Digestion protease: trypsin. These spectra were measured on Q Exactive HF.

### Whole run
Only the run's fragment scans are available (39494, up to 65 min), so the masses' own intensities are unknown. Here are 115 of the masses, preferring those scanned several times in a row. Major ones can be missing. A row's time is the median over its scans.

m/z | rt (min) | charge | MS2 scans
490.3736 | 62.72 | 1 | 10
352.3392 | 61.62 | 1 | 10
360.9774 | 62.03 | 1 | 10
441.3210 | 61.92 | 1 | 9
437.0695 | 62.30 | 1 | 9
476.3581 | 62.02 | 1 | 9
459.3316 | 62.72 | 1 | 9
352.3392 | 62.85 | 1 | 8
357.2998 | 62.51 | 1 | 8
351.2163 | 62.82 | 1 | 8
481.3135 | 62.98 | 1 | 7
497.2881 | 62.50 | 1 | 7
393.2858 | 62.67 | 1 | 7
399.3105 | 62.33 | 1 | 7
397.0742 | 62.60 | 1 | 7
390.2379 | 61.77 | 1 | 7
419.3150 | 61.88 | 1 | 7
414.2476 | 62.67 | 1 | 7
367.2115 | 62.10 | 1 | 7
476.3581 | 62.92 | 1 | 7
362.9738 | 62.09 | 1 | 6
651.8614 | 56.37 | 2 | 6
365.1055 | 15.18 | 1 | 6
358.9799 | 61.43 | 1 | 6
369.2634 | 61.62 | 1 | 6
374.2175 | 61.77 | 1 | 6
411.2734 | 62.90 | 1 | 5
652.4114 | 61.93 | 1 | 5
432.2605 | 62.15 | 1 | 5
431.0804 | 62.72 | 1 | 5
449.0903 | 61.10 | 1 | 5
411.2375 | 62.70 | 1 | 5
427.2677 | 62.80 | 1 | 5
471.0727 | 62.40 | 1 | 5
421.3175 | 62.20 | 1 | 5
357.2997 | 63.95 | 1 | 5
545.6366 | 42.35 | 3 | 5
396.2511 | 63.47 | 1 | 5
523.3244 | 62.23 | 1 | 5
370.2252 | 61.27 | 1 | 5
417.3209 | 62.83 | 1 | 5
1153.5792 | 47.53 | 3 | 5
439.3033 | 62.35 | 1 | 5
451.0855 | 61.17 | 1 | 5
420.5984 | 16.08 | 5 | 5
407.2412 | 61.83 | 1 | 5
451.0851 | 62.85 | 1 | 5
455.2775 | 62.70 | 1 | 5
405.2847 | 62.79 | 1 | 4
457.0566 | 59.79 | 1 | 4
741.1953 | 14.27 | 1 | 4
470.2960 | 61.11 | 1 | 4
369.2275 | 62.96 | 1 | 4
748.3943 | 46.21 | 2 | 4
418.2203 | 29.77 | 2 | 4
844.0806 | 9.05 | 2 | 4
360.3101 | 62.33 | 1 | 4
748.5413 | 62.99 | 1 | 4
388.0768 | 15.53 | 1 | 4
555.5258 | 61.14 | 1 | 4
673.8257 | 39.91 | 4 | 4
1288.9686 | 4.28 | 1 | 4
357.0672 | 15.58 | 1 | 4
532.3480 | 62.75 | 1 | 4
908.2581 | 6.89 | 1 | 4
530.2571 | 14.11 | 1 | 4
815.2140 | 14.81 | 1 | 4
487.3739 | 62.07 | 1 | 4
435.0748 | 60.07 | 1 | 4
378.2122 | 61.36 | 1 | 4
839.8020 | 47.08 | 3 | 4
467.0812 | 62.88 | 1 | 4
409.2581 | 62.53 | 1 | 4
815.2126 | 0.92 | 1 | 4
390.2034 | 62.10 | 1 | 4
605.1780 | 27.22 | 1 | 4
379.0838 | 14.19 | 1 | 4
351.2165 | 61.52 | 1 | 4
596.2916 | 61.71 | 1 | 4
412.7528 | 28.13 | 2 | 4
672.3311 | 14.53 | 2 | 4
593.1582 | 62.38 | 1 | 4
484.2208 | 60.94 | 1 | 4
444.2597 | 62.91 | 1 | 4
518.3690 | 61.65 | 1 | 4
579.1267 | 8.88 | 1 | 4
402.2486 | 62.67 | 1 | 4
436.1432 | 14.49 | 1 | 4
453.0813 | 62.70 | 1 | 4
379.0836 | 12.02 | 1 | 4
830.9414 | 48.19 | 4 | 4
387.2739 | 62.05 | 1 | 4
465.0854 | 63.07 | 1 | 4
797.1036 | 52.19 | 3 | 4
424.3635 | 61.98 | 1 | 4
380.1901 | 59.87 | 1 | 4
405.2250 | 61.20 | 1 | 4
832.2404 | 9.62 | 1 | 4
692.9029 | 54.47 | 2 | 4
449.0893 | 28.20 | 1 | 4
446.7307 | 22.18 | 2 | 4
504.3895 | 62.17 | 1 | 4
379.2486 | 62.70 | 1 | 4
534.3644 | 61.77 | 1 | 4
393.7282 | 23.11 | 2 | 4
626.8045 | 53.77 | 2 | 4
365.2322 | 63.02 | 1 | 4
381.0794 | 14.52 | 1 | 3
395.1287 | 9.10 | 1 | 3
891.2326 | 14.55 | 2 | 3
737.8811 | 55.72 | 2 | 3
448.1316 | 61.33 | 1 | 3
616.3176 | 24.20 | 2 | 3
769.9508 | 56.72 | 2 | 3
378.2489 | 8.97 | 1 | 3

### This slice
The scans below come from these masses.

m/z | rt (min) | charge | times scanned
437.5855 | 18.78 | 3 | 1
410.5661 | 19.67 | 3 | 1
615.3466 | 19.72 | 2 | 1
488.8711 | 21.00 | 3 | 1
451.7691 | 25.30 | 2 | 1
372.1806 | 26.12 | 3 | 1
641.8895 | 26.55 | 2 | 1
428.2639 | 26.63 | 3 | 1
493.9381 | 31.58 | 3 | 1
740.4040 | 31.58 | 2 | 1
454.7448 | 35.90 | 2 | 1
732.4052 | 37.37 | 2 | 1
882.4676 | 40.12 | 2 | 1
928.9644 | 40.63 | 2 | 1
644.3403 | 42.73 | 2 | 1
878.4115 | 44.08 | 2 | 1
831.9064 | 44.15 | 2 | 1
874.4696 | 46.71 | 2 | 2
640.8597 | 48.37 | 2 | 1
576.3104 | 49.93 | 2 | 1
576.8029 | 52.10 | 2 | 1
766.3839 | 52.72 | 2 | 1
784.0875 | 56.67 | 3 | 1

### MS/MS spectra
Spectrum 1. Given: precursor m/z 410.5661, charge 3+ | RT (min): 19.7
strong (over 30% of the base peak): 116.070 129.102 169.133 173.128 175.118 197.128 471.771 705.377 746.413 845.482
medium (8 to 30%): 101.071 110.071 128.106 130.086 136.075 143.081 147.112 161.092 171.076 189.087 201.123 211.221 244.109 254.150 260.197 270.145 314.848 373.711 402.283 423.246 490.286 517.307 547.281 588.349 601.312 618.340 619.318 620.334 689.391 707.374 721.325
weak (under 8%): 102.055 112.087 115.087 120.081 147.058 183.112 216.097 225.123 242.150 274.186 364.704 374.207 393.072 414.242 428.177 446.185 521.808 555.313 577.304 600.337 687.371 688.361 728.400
Ranking:
1. STVPVGTADKVR: 99%
Fragment assignments:
* 175.118 = y(1)
* 274.186 = y(2)
* 402.283 = y(3)
* 517.307 = y(4)
* 588.349 = y(5)
* 689.391 = y(6)
* 746.413 = y(7)
* 373.711 = y(7)(2+)
* 845.482 = y(8)
* 423.246 = y(8)(2+)
* 471.771 = y(9)(2+)
* 314.848 = y(9)(3+)
* 189.087 = b(2)
* 728.400 = y(7)-H2O
* 364.704 = y(7)-H2O(2+)
* 414.242 = y(8)-H2O(2+)
* 171.076 = b(2)-H2O
* 270.145 = b(3)-H2O
* 161.092 = a(2)
* 254.150 = internal PVG
* 112.087 = immonium R-NH3

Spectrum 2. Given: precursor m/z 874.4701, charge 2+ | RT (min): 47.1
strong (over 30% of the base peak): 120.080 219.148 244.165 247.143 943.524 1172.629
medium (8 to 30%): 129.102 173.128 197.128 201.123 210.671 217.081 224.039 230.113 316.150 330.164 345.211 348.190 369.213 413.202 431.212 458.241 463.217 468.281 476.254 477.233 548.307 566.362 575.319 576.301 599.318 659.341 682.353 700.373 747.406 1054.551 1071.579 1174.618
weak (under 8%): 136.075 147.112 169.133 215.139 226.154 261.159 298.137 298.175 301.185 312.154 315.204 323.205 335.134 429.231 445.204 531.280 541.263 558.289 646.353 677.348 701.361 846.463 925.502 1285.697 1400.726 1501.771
Ranking:
1. FVTDLTQPVTAVMTPK: 99%
Fragment assignments:
* 147.112 = y(1)
* 244.165 = y(2)
* 345.211 = y(3)
* 476.254 = y(4)
* 575.319 = y(5)
* 646.353 = y(6)
* 747.406 = y(7)
* 846.463 = y(8)
* 943.524 = y(9)
* 1071.579 = y(10)
* 1172.629 = y(11)
* 1285.697 = y(12)
* 1400.726 = y(13)
* 1501.771 = y(14)
* 247.143 = b(2)
* 348.190 = b(3)
* 463.217 = b(4)
* 576.301 = b(5)
* 677.348 = b(6)
* 129.102 = y(1)-H2O
* 226.154 = y(2)-H2O
* 458.241 = y(4)-H2O
* 925.502 = y(9)-H2O
* 1054.551 = y(10)-NH3
* 445.204 = b(4)-H2O
* 558.289 = b(5)-H2O
* 659.341 = b(6)-H2O
* 219.148 = a(2)
* 548.307 = a(5)
* 169.133 = internal PV-CO
* 173.128 = internal VT-CO
* 197.128 = internal PV
* 201.123 = internal VT
* 215.139 = internal LT
* 217.081 = internal TD
* 230.113 = internal TQ
* 298.137 = internal VTD-H2O
* 298.175 = internal PVT
* 312.154 = internal TDL-H2O
* 316.150 = internal VTD
* 330.164 = internal TDL
* 369.213 = internal PVTA
* 429.231 = internal VTDL
* 431.212 = internal TDLT
* 468.281 = internal PVTAV
* 599.318 = internal PVTAVM
* 120.080 = immonium F

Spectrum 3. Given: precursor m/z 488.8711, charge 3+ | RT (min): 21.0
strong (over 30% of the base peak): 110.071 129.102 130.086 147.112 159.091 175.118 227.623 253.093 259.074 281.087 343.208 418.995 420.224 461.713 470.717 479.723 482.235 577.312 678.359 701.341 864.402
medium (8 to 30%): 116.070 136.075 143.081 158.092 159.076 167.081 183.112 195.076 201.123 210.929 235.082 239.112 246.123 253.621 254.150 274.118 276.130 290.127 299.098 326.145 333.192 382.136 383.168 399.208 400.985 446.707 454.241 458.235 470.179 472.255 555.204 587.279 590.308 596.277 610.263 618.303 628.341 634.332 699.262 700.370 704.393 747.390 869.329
Ranking: no peptide assigned

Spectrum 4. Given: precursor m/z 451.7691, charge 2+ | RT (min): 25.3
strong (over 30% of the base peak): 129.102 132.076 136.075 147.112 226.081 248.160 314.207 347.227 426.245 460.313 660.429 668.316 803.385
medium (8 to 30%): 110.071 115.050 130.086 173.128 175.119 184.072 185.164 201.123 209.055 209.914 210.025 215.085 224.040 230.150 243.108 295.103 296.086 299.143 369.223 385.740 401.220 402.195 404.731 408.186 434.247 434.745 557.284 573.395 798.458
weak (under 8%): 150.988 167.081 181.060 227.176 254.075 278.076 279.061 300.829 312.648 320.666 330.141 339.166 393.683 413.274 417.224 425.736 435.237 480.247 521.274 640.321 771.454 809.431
Ranking:
1. NQSLLVTK: 99%
Fragment assignments:
* 147.112 = y(1)
* 248.160 = y(2)
* 347.227 = y(3)
* 460.313 = y(4)
* 573.395 = y(5)
* 660.429 = y(6)
* 243.108 = b(2)
* 330.141 = b(3)
* 129.102 = y(1)-H2O
* 130.086 = y(1)-NH3
* 230.150 = y(2)-H2O
* 771.454 = y(7)-NH3
* 385.740 = y(7)-H2O(2+)
* 226.081 = b(2)-NH3
* 314.207 = internal SLL
* 413.274 = internal SLLV

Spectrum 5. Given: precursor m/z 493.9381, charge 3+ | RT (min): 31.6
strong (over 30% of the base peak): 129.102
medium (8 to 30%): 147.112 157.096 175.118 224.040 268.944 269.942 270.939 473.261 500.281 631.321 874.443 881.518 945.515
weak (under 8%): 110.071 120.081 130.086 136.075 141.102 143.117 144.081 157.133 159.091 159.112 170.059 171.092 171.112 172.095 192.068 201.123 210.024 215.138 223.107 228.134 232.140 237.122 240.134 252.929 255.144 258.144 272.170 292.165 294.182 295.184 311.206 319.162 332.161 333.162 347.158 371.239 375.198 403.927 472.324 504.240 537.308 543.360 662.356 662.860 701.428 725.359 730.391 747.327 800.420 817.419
Ranking:
1. GVSYKPM[Oxidation]SAAALLR: 99%
Fragment assignments:
* 175.118 = y(1)
* 472.324 = y(4)
* 543.360 = y(5)
* 701.428 = y(7)
* 945.515 = y(9)
* 473.261 = y(9)(2+)
* 537.308 = y(10)(2+)
* 662.356 = y(12)(2+)
* 157.096 = b(2)
* 881.518 = y(9)-CH4SO
* 129.102 = a(2)
* 136.075 = immonium Y
* 662.860 = y(12)(2+) iso1

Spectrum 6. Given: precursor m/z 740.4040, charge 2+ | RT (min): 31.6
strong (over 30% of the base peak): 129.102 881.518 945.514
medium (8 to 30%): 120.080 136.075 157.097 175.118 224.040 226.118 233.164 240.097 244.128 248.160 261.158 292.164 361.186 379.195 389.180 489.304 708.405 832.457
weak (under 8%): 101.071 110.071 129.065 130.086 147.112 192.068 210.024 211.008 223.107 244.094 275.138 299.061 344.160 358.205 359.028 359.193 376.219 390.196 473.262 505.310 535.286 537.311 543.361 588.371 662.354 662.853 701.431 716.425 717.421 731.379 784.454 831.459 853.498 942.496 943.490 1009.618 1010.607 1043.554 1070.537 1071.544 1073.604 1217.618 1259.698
The same neutral mass as scan 5, in a different charge state and at about the same time. Recurring here: scan 5's b(2), y(1), y(5), y(7), y(9), y(9)(2+), y(10)(2+) and y(12)(2+).
Ranking:
1. GVSYKPM[Oxidation]SAAALLR: 99%
Fragment assignments:
* 175.118 = y(1)
* 543.361 = y(5)
* 701.431 = y(7)
* 945.514 = y(9)
* 473.262 = y(9)(2+)
* 1073.604 = y(10)
* 537.311 = y(10)(2+)
* 662.354 = y(12)(2+)
* 157.097 = b(2)
* 244.128 = b(3)
* 535.286 = b(5)
* 390.196 = b(7)(2+)
* 881.518 = y(9)-CH4SO
* 1009.618 = y(10)-CH4SO
* 505.310 = y(10)-CH4SO(2+)
* 226.118 = b(3)-H2O
* 389.180 = b(4)-H2O
* 129.102 = a(2)
* 708.405 = precursor-CH4SO(2+)
* 361.186 = internal SYK-H2O
* 379.195 = internal SYK
* 136.075 = immonium Y
* 662.853 = y(12)(2+) iso1

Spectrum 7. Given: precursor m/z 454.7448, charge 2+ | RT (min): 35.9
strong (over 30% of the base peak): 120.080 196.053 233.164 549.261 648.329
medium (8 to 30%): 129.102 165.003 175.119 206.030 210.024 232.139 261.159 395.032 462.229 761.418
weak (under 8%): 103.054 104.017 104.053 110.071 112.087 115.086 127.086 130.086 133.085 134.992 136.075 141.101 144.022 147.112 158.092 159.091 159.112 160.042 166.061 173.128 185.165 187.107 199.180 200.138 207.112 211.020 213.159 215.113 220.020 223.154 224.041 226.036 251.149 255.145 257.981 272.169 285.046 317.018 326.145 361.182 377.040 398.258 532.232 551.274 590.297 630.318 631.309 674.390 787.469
Ranking:
1. FLVSTEGR: 99%
Fragment assignments:
* 175.119 = y(1)
* 232.139 = y(2)
* 361.182 = y(3)
* 462.229 = y(4)
* 549.261 = y(5)
* 648.329 = y(6)
* 761.418 = y(7)
* 261.159 = b(2)
* 158.092 = y(1)-NH3
* 215.113 = y(2)-NH3
* 532.232 = y(5)-NH3
* 630.318 = y(6)-H2O
* 233.164 = a(2)
* 159.112 = internal VS-CO
* 185.165 = internal LV-CO
* 187.107 = internal VS
* 213.159 = internal LV
* 112.087 = immonium R-NH3
* 120.080 = immonium F

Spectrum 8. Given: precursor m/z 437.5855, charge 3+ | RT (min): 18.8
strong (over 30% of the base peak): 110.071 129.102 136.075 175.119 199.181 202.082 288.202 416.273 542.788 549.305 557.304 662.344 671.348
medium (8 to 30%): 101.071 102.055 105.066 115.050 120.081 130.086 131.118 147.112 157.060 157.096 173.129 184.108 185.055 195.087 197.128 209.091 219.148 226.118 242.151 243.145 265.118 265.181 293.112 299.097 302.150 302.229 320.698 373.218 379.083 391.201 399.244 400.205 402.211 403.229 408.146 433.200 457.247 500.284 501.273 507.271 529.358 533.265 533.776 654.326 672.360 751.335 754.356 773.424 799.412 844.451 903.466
Ranking:
1. IIATLHTEKER: 99%
Fragment assignments:
* 175.119 = y(1)
* 662.344 = y(5)
* 400.205 = y(6)(2+)
* 507.271 = y(8)(2+)
* 542.788 = y(9)(2+)
* 391.201 = y(6)-H2O(2+)
* 199.181 = a(2)
* 102.055 = immonium E
* 110.071 = immonium H
Probable co-eluting peptide: SNNGPDLR [z=2] - b(2) 202.082, y(2) 288.202, y(3) 403.229, y(4) 500.284, y(5) 557.304, y(6) 671.348

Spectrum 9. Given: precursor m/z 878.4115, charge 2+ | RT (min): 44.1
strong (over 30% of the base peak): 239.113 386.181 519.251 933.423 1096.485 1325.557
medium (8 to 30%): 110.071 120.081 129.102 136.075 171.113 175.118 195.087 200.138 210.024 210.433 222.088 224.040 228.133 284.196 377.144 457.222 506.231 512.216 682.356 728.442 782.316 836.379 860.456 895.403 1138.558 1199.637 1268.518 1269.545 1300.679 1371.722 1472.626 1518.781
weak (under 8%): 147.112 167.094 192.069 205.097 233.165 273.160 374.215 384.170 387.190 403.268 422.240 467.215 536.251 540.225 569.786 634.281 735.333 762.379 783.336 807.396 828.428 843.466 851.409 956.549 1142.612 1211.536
Ranking:
1. LGIFGGDYPTTDGTGER: 99%
Fragment assignments:
* 175.118 = y(1)
* 519.251 = y(5)
* 634.281 = y(6)
* 735.333 = y(7)
* 836.379 = y(8)
* 933.423 = y(9)
* 467.215 = y(9)(2+)
* 1096.485 = y(10)
* 1325.557 = y(13)
* 1472.626 = y(14)
* 171.113 = b(2)
* 284.196 = b(3)
* 377.144 = internal FGGD
* 120.081 = immonium F
* 136.075 = immonium Y
Probable co-eluting peptide: THFATGGELDQLLAAGR [z=2] - b(2) 239.113, y(4) 374.215, b(3) 386.181, y(7) 728.442, y(8) 843.466, y(9) 956.549, y(11) 1142.612, y(12) 1199.637, y(13) 1300.679, y(14) 1371.722, y(15) 1518.781

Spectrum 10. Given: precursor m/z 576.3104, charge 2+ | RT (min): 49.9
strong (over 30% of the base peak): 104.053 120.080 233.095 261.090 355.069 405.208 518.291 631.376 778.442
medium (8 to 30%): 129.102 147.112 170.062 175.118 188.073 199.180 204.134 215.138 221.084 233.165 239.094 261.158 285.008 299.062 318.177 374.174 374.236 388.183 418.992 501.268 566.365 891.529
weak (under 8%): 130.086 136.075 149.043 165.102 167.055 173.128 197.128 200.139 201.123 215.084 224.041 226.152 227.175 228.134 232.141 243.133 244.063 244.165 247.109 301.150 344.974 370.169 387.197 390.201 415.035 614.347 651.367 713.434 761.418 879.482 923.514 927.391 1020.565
Ranking:
1. MELFLLSNGK: 99%
Fragment assignments:
* 147.112 = y(1)
* 204.134 = y(2)
* 318.177 = y(3)
* 405.208 = y(4)
* 518.291 = y(5)
* 631.376 = y(6)
* 778.442 = y(7)
* 891.529 = y(8)
* 1020.565 = y(9)
* 261.090 = b(2)
* 374.174 = b(3)
* 129.102 = y(1)-H2O
* 130.086 = y(1)-NH3
* 301.150 = y(3)-NH3
* 387.197 = y(4)-H2O
* 388.183 = y(4)-NH3
* 501.268 = y(5)-NH3
* 614.347 = y(6)-NH3
* 761.418 = y(7)-NH3
* 233.095 = a(2)
* 173.128 = internal LS-CO
* 199.180 = internal LL-CO
* 201.123 = internal LS
* 215.138 = internal EL-CO
* 227.175 = internal LL
* 233.165 = internal LF-CO
* 243.133 = internal EL
* 261.158 = internal LF
* 390.201 = internal ELF
* 104.053 = immonium M
* 120.080 = immonium F

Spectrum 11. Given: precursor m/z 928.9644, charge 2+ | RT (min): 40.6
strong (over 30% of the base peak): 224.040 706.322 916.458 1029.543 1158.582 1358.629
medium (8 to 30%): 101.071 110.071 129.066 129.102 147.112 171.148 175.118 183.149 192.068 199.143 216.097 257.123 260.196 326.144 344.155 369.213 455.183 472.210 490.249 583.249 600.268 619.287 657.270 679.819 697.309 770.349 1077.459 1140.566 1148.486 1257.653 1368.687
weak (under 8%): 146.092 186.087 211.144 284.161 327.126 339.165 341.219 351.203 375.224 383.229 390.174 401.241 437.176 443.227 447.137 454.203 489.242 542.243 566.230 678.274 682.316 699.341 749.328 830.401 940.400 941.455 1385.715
Ranking:
1. AGQSQQVELPISEDDLK: 99%
Fragment assignments:
* 147.112 = y(1)
* 260.196 = y(2)
* 375.224 = y(3)
* 490.249 = y(4)
* 619.287 = y(5)
* 706.322 = y(6)
* 916.458 = y(8)
* 1029.543 = y(9)
* 1158.582 = y(10)
* 1257.653 = y(11)
* 1385.715 = y(12)
* 129.066 = b(2)
* 257.123 = b(3)
* 344.155 = b(4)
* 472.210 = b(5)
* 600.268 = b(6)
* 699.341 = b(7)
* 941.455 = b(9)
* 129.102 = y(1)-H2O
* 1140.566 = y(10)-H2O
* 1368.687 = y(12)-NH3
* 326.144 = b(4)-H2O
* 327.126 = b(4)-NH3
* 454.203 = b(5)-H2O
* 455.183 = b(5)-NH3
* 583.249 = b(6)-NH3
* 682.316 = b(7)-NH3
* 101.071 = a(2)
* 183.149 = internal LP-CO
* 186.087 = internal GQ
* 211.144 = internal LP
* 216.097 = internal QS
* 447.137 = internal SEDD
* 542.243 = internal PISED
* 657.270 = internal PISEDD

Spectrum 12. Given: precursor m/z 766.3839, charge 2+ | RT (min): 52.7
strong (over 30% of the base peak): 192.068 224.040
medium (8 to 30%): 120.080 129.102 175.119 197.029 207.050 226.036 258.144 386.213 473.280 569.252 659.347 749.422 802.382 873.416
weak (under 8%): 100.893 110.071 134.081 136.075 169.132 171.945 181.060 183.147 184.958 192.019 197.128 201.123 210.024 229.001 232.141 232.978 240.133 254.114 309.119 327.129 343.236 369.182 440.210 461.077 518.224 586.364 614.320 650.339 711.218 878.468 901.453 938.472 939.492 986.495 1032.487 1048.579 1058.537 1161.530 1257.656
Ranking:
1. ISGLEMVGMLDPNR: 99%
Fragment assignments:
* 175.119 = y(1)
* 386.213 = y(3)
* 614.320 = y(5)
* 802.382 = y(7)
* 901.453 = y(8)
* 1032.487 = y(9)
* 1161.530 = y(10)
* 201.123 = b(2)
* 258.144 = b(3)
* 369.182 = y(3)-NH3
* 240.133 = b(3)-H2O
* 327.129 = internal DPN
* 440.210 = internal LDPN

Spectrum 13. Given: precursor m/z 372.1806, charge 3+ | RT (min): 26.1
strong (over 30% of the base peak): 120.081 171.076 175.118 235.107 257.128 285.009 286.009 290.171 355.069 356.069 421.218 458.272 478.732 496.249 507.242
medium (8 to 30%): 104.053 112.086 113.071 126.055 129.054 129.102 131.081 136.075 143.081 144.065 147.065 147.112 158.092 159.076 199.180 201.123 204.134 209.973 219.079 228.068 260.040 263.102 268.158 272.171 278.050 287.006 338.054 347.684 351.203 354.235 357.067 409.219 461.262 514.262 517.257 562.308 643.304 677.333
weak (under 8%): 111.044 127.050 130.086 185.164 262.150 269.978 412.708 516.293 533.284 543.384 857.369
Ranking:
1. TGDFDTFRR: 99%
Fragment assignments:
* 175.118 = y(1)
* 290.171 = y(4)(2+)
* 347.684 = y(5)(2+)
* 421.218 = y(6)(2+)
* 478.732 = y(7)(2+)
* 507.242 = y(8)(2+)
* 159.076 = b(2)
* 158.092 = y(1)-NH3
* 461.262 = y(3)-NH3
* 562.308 = y(4)-NH3
* 677.333 = y(5)-NH3
* 412.708 = y(6)-NH3(2+)
* 131.081 = a(2)
* 112.086 = immonium R-NH3
* 120.081 = immonium F

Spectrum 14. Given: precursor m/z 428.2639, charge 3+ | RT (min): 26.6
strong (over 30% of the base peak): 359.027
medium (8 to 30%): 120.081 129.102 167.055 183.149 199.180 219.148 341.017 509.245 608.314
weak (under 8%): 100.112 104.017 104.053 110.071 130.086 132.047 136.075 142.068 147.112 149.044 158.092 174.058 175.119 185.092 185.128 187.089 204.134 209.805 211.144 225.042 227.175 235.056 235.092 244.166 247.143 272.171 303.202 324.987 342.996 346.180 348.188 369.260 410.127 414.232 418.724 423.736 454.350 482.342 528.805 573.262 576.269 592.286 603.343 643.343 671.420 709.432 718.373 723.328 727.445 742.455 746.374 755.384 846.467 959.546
Ranking:
1. LIPLKDTAQVGK: 90%
Fragment assignments:
* 147.112 = y(1)
* 204.134 = y(2)
* 303.202 = y(3)
* 603.343 = y(6)
* 718.373 = y(7)
* 846.467 = y(8)
* 423.736 = y(8)(2+)
* 959.546 = y(9)
* 528.805 = y(10)(2+)
* 227.175 = b(2)
* 129.102 = y(1)-H2O
* 130.086 = y(1)-NH3
* 414.232 = y(4)-NH3
* 199.180 = a(2)

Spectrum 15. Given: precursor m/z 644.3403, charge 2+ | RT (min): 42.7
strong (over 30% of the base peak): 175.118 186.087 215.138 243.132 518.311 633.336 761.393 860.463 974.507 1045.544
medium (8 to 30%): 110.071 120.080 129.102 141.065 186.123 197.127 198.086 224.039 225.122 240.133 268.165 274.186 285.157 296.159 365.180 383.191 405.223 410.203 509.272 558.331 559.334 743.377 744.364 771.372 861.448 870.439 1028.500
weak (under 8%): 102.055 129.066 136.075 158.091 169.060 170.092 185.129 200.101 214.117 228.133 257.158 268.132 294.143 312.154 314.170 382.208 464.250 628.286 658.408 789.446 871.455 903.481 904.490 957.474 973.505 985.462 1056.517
Ranking:
1. ELANVQDLMVR: 99%
Fragment assignments:
* 175.118 = y(1)
* 274.186 = y(2)
* 405.223 = y(3)
* 518.311 = y(4)
* 633.336 = y(5)
* 761.393 = y(6)
* 860.463 = y(7)
* 974.507 = y(8)
* 1045.544 = y(9)
* 243.132 = b(2)
* 314.170 = b(3)
* 158.091 = y(1)-NH3
* 257.158 = y(2)-NH3
* 743.377 = y(6)-H2O
* 744.364 = y(6)-NH3
* 957.474 = y(8)-NH3
* 225.122 = b(2)-H2O
* 296.159 = b(3)-H2O
* 410.203 = b(4)-H2O
* 509.272 = b(5)-H2O
* 102.055 = a(1)
* 215.138 = a(2)
* 185.129 = internal LA
* 186.087 = internal AN
* 186.123 = internal NV-CO
* 214.117 = internal NV
* 228.133 = internal VQ
* 285.157 = internal ANV

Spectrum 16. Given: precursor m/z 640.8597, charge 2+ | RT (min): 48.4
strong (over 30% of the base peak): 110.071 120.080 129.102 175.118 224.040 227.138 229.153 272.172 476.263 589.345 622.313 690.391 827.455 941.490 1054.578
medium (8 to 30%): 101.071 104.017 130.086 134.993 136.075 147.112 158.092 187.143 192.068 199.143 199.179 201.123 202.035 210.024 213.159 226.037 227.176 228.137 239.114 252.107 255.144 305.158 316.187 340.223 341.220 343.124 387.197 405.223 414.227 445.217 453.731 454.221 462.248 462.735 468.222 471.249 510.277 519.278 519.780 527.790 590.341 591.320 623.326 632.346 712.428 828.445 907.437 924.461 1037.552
Ranking:
1. [Acetyl]-AILNHTLGFPR: 99%
Fragment assignments:
* 175.118 = y(1)
* 272.172 = y(2)
* 476.263 = y(4)
* 589.345 = y(5)
* 690.391 = y(6)
* 827.455 = y(7)
* 414.227 = y(7)(2+)
* 941.490 = y(8)
* 471.249 = y(8)(2+)
* 1054.578 = y(9)
* 527.790 = y(9)(2+)
* 227.138 = b(2)
* 340.223 = b(3)
* 591.320 = b(5)
* 158.092 = y(1)-NH3
* 255.144 = y(2)-NH3
* 405.223 = y(7)-H2O(2+)
* 924.461 = y(8)-NH3
* 462.248 = y(8)-H2O(2+)
* 462.735 = y(8)-NH3(2+)
* 1037.552 = y(9)-NH3
* 519.278 = y(9)-NH3(2+)
* 199.143 = a(2)
* 632.346 = precursor-NH3(2+)
* 199.179 = internal IL-CO
* 227.176 = internal IL
* 239.114 = internal HT
* 252.107 = internal NH
* 341.220 = internal ILN
* 110.071 = immonium H
* 120.080 = immonium F

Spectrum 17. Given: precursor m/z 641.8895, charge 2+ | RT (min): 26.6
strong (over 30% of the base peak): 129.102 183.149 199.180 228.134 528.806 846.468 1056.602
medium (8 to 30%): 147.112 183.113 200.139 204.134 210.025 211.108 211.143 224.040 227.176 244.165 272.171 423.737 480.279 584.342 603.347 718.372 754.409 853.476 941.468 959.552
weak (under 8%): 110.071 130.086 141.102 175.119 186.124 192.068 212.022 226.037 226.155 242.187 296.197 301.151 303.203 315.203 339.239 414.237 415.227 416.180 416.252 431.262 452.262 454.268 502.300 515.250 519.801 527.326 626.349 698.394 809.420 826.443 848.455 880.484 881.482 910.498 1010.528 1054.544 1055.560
The same neutral mass as scan 14, at another charge and at about the same time. Shared peaks include that scan's y(2), y(3), y(6), y(7), y(8), y(8)(2+), y(9) and y(10)(2+).
Ranking:
1. LIPLKDTAQVGK: 99%
Fragment assignments:
* 147.112 = y(1)
* 204.134 = y(2)
* 303.203 = y(3)
* 431.262 = y(4)
* 502.300 = y(5)
* 603.347 = y(6)
* 718.372 = y(7)
* 846.468 = y(8)
* 423.737 = y(8)(2+)
* 959.552 = y(9)
* 480.279 = y(9)(2+)
* 1056.602 = y(10)
* 528.806 = y(10)(2+)
* 227.176 = b(2)
* 129.102 = y(1)-H2O
* 130.086 = y(1)-NH3
* 186.124 = y(2)-H2O
* 414.237 = y(4)-NH3
* 415.227 = y(8)-NH3(2+)
* 519.801 = y(10)-H2O(2+)
* 199.180 = a(2)
* 183.149 = internal IP-CO
* 211.143 = internal IP
* 242.187 = internal LK
* 301.151 = internal TAQ
* 339.239 = internal PLK
* 416.180 = internal DTAQ
* 454.268 = internal PLKD
* 626.349 = internal PLKDTA
Probable co-eluting peptide: LNIDQNPATAPK [z=2] - b(2) 228.134, y(2) 244.165, y(3) 315.203, y(4) 416.252, y(6) 584.342, y(8) 826.443, y(9) 941.468

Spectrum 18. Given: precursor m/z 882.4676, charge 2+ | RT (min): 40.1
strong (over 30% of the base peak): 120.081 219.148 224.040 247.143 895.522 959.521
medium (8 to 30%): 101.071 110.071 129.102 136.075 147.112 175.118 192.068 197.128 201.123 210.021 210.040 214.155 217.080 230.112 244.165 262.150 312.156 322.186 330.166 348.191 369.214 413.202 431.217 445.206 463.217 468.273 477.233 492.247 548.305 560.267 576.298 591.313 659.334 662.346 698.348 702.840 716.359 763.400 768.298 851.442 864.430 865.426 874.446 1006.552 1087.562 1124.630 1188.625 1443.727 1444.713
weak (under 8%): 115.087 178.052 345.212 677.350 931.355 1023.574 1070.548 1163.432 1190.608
Relative to scan 2, this peptide measures about 15.99 Da heavier. Shared peaks include that scan's b(2), b(3), b(4), b(5), b(6), y(1), y(2) and y(3). Shifted by that mass: that scan's y(4) to 492.247, y(5) to 591.313, y(6) to 662.346, y(7) to 763.400, y(9) to 959.521.
Ranking:
1. FVTDLTQPVTAVM[Oxidation]TPK: 99%
Fragment assignments:
* 147.112 = y(1)
* 244.165 = y(2)
* 345.212 = y(3)
* 492.247 = y(4)
* 591.313 = y(5)
* 662.346 = y(6)
* 763.400 = y(7)
* 959.521 = y(9)
* 1188.625 = y(11)
* 247.143 = b(2)
* 348.191 = b(3)
* 463.217 = b(4)
* 576.298 = b(5)
* 677.350 = b(6)
* 129.102 = y(1)-H2O
* 895.522 = y(9)-CH4SO
* 1023.574 = y(10)-CH4SO
* 1070.548 = y(10)-NH3
* 1124.630 = y(11)-CH4SO
* 445.206 = b(4)-H2O
* 659.334 = b(6)-H2O
* 219.148 = a(2)
* 548.305 = a(5)
* 197.128 = internal PV
* 201.123 = internal VT
* 217.080 = internal TD
* 230.112 = internal TQ
* 312.156 = internal TDL-H2O
* 330.166 = internal TDL
* 369.214 = internal PVTA
* 101.071 = immonium Q
* 120.081 = immonium F

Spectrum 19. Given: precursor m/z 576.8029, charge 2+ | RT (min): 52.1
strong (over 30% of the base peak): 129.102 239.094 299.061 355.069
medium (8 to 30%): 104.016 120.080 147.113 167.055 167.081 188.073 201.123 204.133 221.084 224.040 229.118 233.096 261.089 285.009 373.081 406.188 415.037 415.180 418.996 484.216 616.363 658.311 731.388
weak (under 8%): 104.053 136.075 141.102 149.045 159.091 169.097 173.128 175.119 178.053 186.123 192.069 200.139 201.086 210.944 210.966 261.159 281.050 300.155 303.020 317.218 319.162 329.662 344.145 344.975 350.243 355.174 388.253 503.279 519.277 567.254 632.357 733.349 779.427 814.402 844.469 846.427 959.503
Against scan 10, this peptide measures about 0.99 Da heavier. The peaks in common include that scan's b(2), y(1) and y(2). Moved by the same mass: that scan's y(3) to 319.162, y(4) to 406.188, y(5) to 519.277, y(6) to 632.357, y(7) to 779.427.
Ranking:
1. MELFLLSN[Deamidated]GK: 99%
Fragment assignments:
* 147.113 = y(1)
* 204.133 = y(2)
* 319.162 = y(3)
* 406.188 = y(4)
* 519.277 = y(5)
* 632.357 = y(6)
* 779.427 = y(7)
* 261.089 = b(2)
* 129.102 = y(1)-H2O
* 186.123 = y(2)-H2O
* 233.096 = a(2)
* 104.053 = immonium M
* 120.080 = immonium F

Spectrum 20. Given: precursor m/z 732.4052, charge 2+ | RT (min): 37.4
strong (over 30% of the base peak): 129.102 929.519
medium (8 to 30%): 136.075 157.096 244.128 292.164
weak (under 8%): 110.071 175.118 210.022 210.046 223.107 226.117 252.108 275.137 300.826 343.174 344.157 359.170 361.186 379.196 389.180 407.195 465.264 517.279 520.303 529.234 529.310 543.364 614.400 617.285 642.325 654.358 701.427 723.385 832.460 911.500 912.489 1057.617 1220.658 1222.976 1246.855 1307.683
Relative to scan 5, the neutral mass is about 16.00 Da lighter. Shared peaks include that scan's b(2), y(1), y(5) and y(7). Moved by the same mass, divided by the ion's charge: scan 5's y(9) to 929.519, y(9)(2+) to 465.264, y(10)(2+) to 529.310, y(12)(2+) to 654.358.
Ranking:
1. GVSYKPMSAAALLR: 99%
Fragment assignments:
* 175.118 = y(1)
* 543.364 = y(5)
* 614.400 = y(6)
* 701.427 = y(7)
* 832.460 = y(8)
* 929.519 = y(9)
* 465.264 = y(9)(2+)
* 1057.617 = y(10)
* 529.310 = y(10)(2+)
* 654.358 = y(12)(2+)
* 157.096 = b(2)
* 244.128 = b(3)
* 407.195 = b(4)
* 911.500 = y(9)-H2O
* 912.489 = y(9)-NH3
* 520.303 = y(10)-H2O(2+)
* 226.117 = b(3)-H2O
* 389.180 = b(4)-H2O
* 517.279 = b(5)-H2O
* 129.102 = a(2)
* 379.196 = a(4)
* 292.164 = internal YK
* 136.075 = immonium Y

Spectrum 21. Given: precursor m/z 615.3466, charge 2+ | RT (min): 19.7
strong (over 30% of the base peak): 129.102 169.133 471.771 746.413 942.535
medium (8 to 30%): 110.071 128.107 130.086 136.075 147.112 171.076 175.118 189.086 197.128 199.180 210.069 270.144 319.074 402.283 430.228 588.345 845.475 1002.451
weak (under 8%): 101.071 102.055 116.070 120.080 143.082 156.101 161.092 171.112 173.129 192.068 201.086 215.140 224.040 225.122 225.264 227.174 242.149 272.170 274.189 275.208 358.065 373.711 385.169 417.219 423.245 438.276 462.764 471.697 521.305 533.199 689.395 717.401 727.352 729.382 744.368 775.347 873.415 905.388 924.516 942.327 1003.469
Same neutral mass as scan 1, in a different charge state and at about the same time. Shared peaks include that scan's y(3), y(5), y(6), y(7), y(7)(2+), y(8), y(8)(2+) and y(9)(2+).
Ranking:
1. STVPVGTADKVR: 99%
Fragment assignments:
* 175.118 = y(1)
* 274.189 = y(2)
* 402.283 = y(3)
* 588.345 = y(5)
* 689.395 = y(6)
* 746.413 = y(7)
* 373.711 = y(7)(2+)
* 845.475 = y(8)
* 423.245 = y(8)(2+)
* 942.535 = y(9)
* 471.771 = y(9)(2+)
* 521.305 = y(10)(2+)
* 189.086 = b(2)
* 729.382 = y(7)-NH3
* 924.516 = y(9)-H2O
* 462.764 = y(9)-H2O(2+)
* 171.076 = b(2)-H2O
* 270.144 = b(3)-H2O
* 161.092 = a(2)
* 169.133 = internal VP-CO
* 197.128 = internal VP

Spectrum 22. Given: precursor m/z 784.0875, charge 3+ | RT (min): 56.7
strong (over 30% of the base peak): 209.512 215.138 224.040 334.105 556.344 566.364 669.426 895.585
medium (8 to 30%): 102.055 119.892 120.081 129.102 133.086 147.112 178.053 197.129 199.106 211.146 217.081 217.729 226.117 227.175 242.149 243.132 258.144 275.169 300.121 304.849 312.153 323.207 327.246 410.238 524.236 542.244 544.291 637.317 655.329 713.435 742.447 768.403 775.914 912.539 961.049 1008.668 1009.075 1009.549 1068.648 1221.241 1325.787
Ranking: no confident match

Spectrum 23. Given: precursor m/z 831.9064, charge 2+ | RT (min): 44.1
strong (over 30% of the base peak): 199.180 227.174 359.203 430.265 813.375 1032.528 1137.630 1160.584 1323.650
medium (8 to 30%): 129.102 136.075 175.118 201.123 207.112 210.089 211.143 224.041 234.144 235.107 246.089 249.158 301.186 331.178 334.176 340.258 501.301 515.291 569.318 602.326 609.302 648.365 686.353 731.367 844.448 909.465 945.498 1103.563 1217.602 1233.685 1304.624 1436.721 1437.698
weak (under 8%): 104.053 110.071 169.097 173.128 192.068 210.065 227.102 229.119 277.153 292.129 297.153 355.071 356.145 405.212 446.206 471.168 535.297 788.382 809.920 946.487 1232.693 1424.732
Ranking:
1. MGGLSPEEDVFAPVSK: 90%
Fragment assignments:
* 234.144 = y(2)
* 430.265 = y(4)
* 501.301 = y(5)
* 648.365 = y(6)
* 1217.602 = y(11)
* 609.302 = y(11)(2+)
* 1304.624 = y(12)
* 246.089 = b(3)
* 446.206 = b(5)
* 129.102 = y(1)-H2O
* 844.448 = y(8)-H2O
* 104.053 = immonium M

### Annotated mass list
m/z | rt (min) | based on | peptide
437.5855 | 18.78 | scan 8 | IIATLHTEKER
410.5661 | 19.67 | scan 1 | STVPVGTADKVR
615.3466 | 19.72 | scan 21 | STVPVGTADKVR
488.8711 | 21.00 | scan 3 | unassigned
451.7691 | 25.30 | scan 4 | NQSLLVTK
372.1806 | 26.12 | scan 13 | TGDFDTFRR
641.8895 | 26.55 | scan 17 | LIPLKDTAQVGK
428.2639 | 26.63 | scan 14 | LIPLKDTAQVGK
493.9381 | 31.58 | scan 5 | GVSYKPM[Oxidation]SAAALLR
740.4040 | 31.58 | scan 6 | GVSYKPM[Oxidation]SAAALLR
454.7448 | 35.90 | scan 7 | FLVSTEGR
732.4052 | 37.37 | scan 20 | GVSYKPMSAAALLR
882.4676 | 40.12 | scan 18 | FVTDLTQPVTAVM[Oxidation]TPK
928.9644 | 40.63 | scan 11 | AGQSQQVELPISEDDLK
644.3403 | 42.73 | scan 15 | ELANVQDLMVR
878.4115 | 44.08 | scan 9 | LGIFGGDYPTTDGTGER
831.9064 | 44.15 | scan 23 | MGGLSPEEDVFAPVSK
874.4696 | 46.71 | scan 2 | FVTDLTQPVTAVMTPK
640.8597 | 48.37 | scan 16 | [Acetyl]-AILNHTLGFPR
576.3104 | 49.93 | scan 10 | MELFLLSNGK
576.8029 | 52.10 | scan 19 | MELFLLSN[Deamidated]GK
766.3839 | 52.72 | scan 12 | ISGLEMVGMLDPNR
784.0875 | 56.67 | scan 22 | unassigned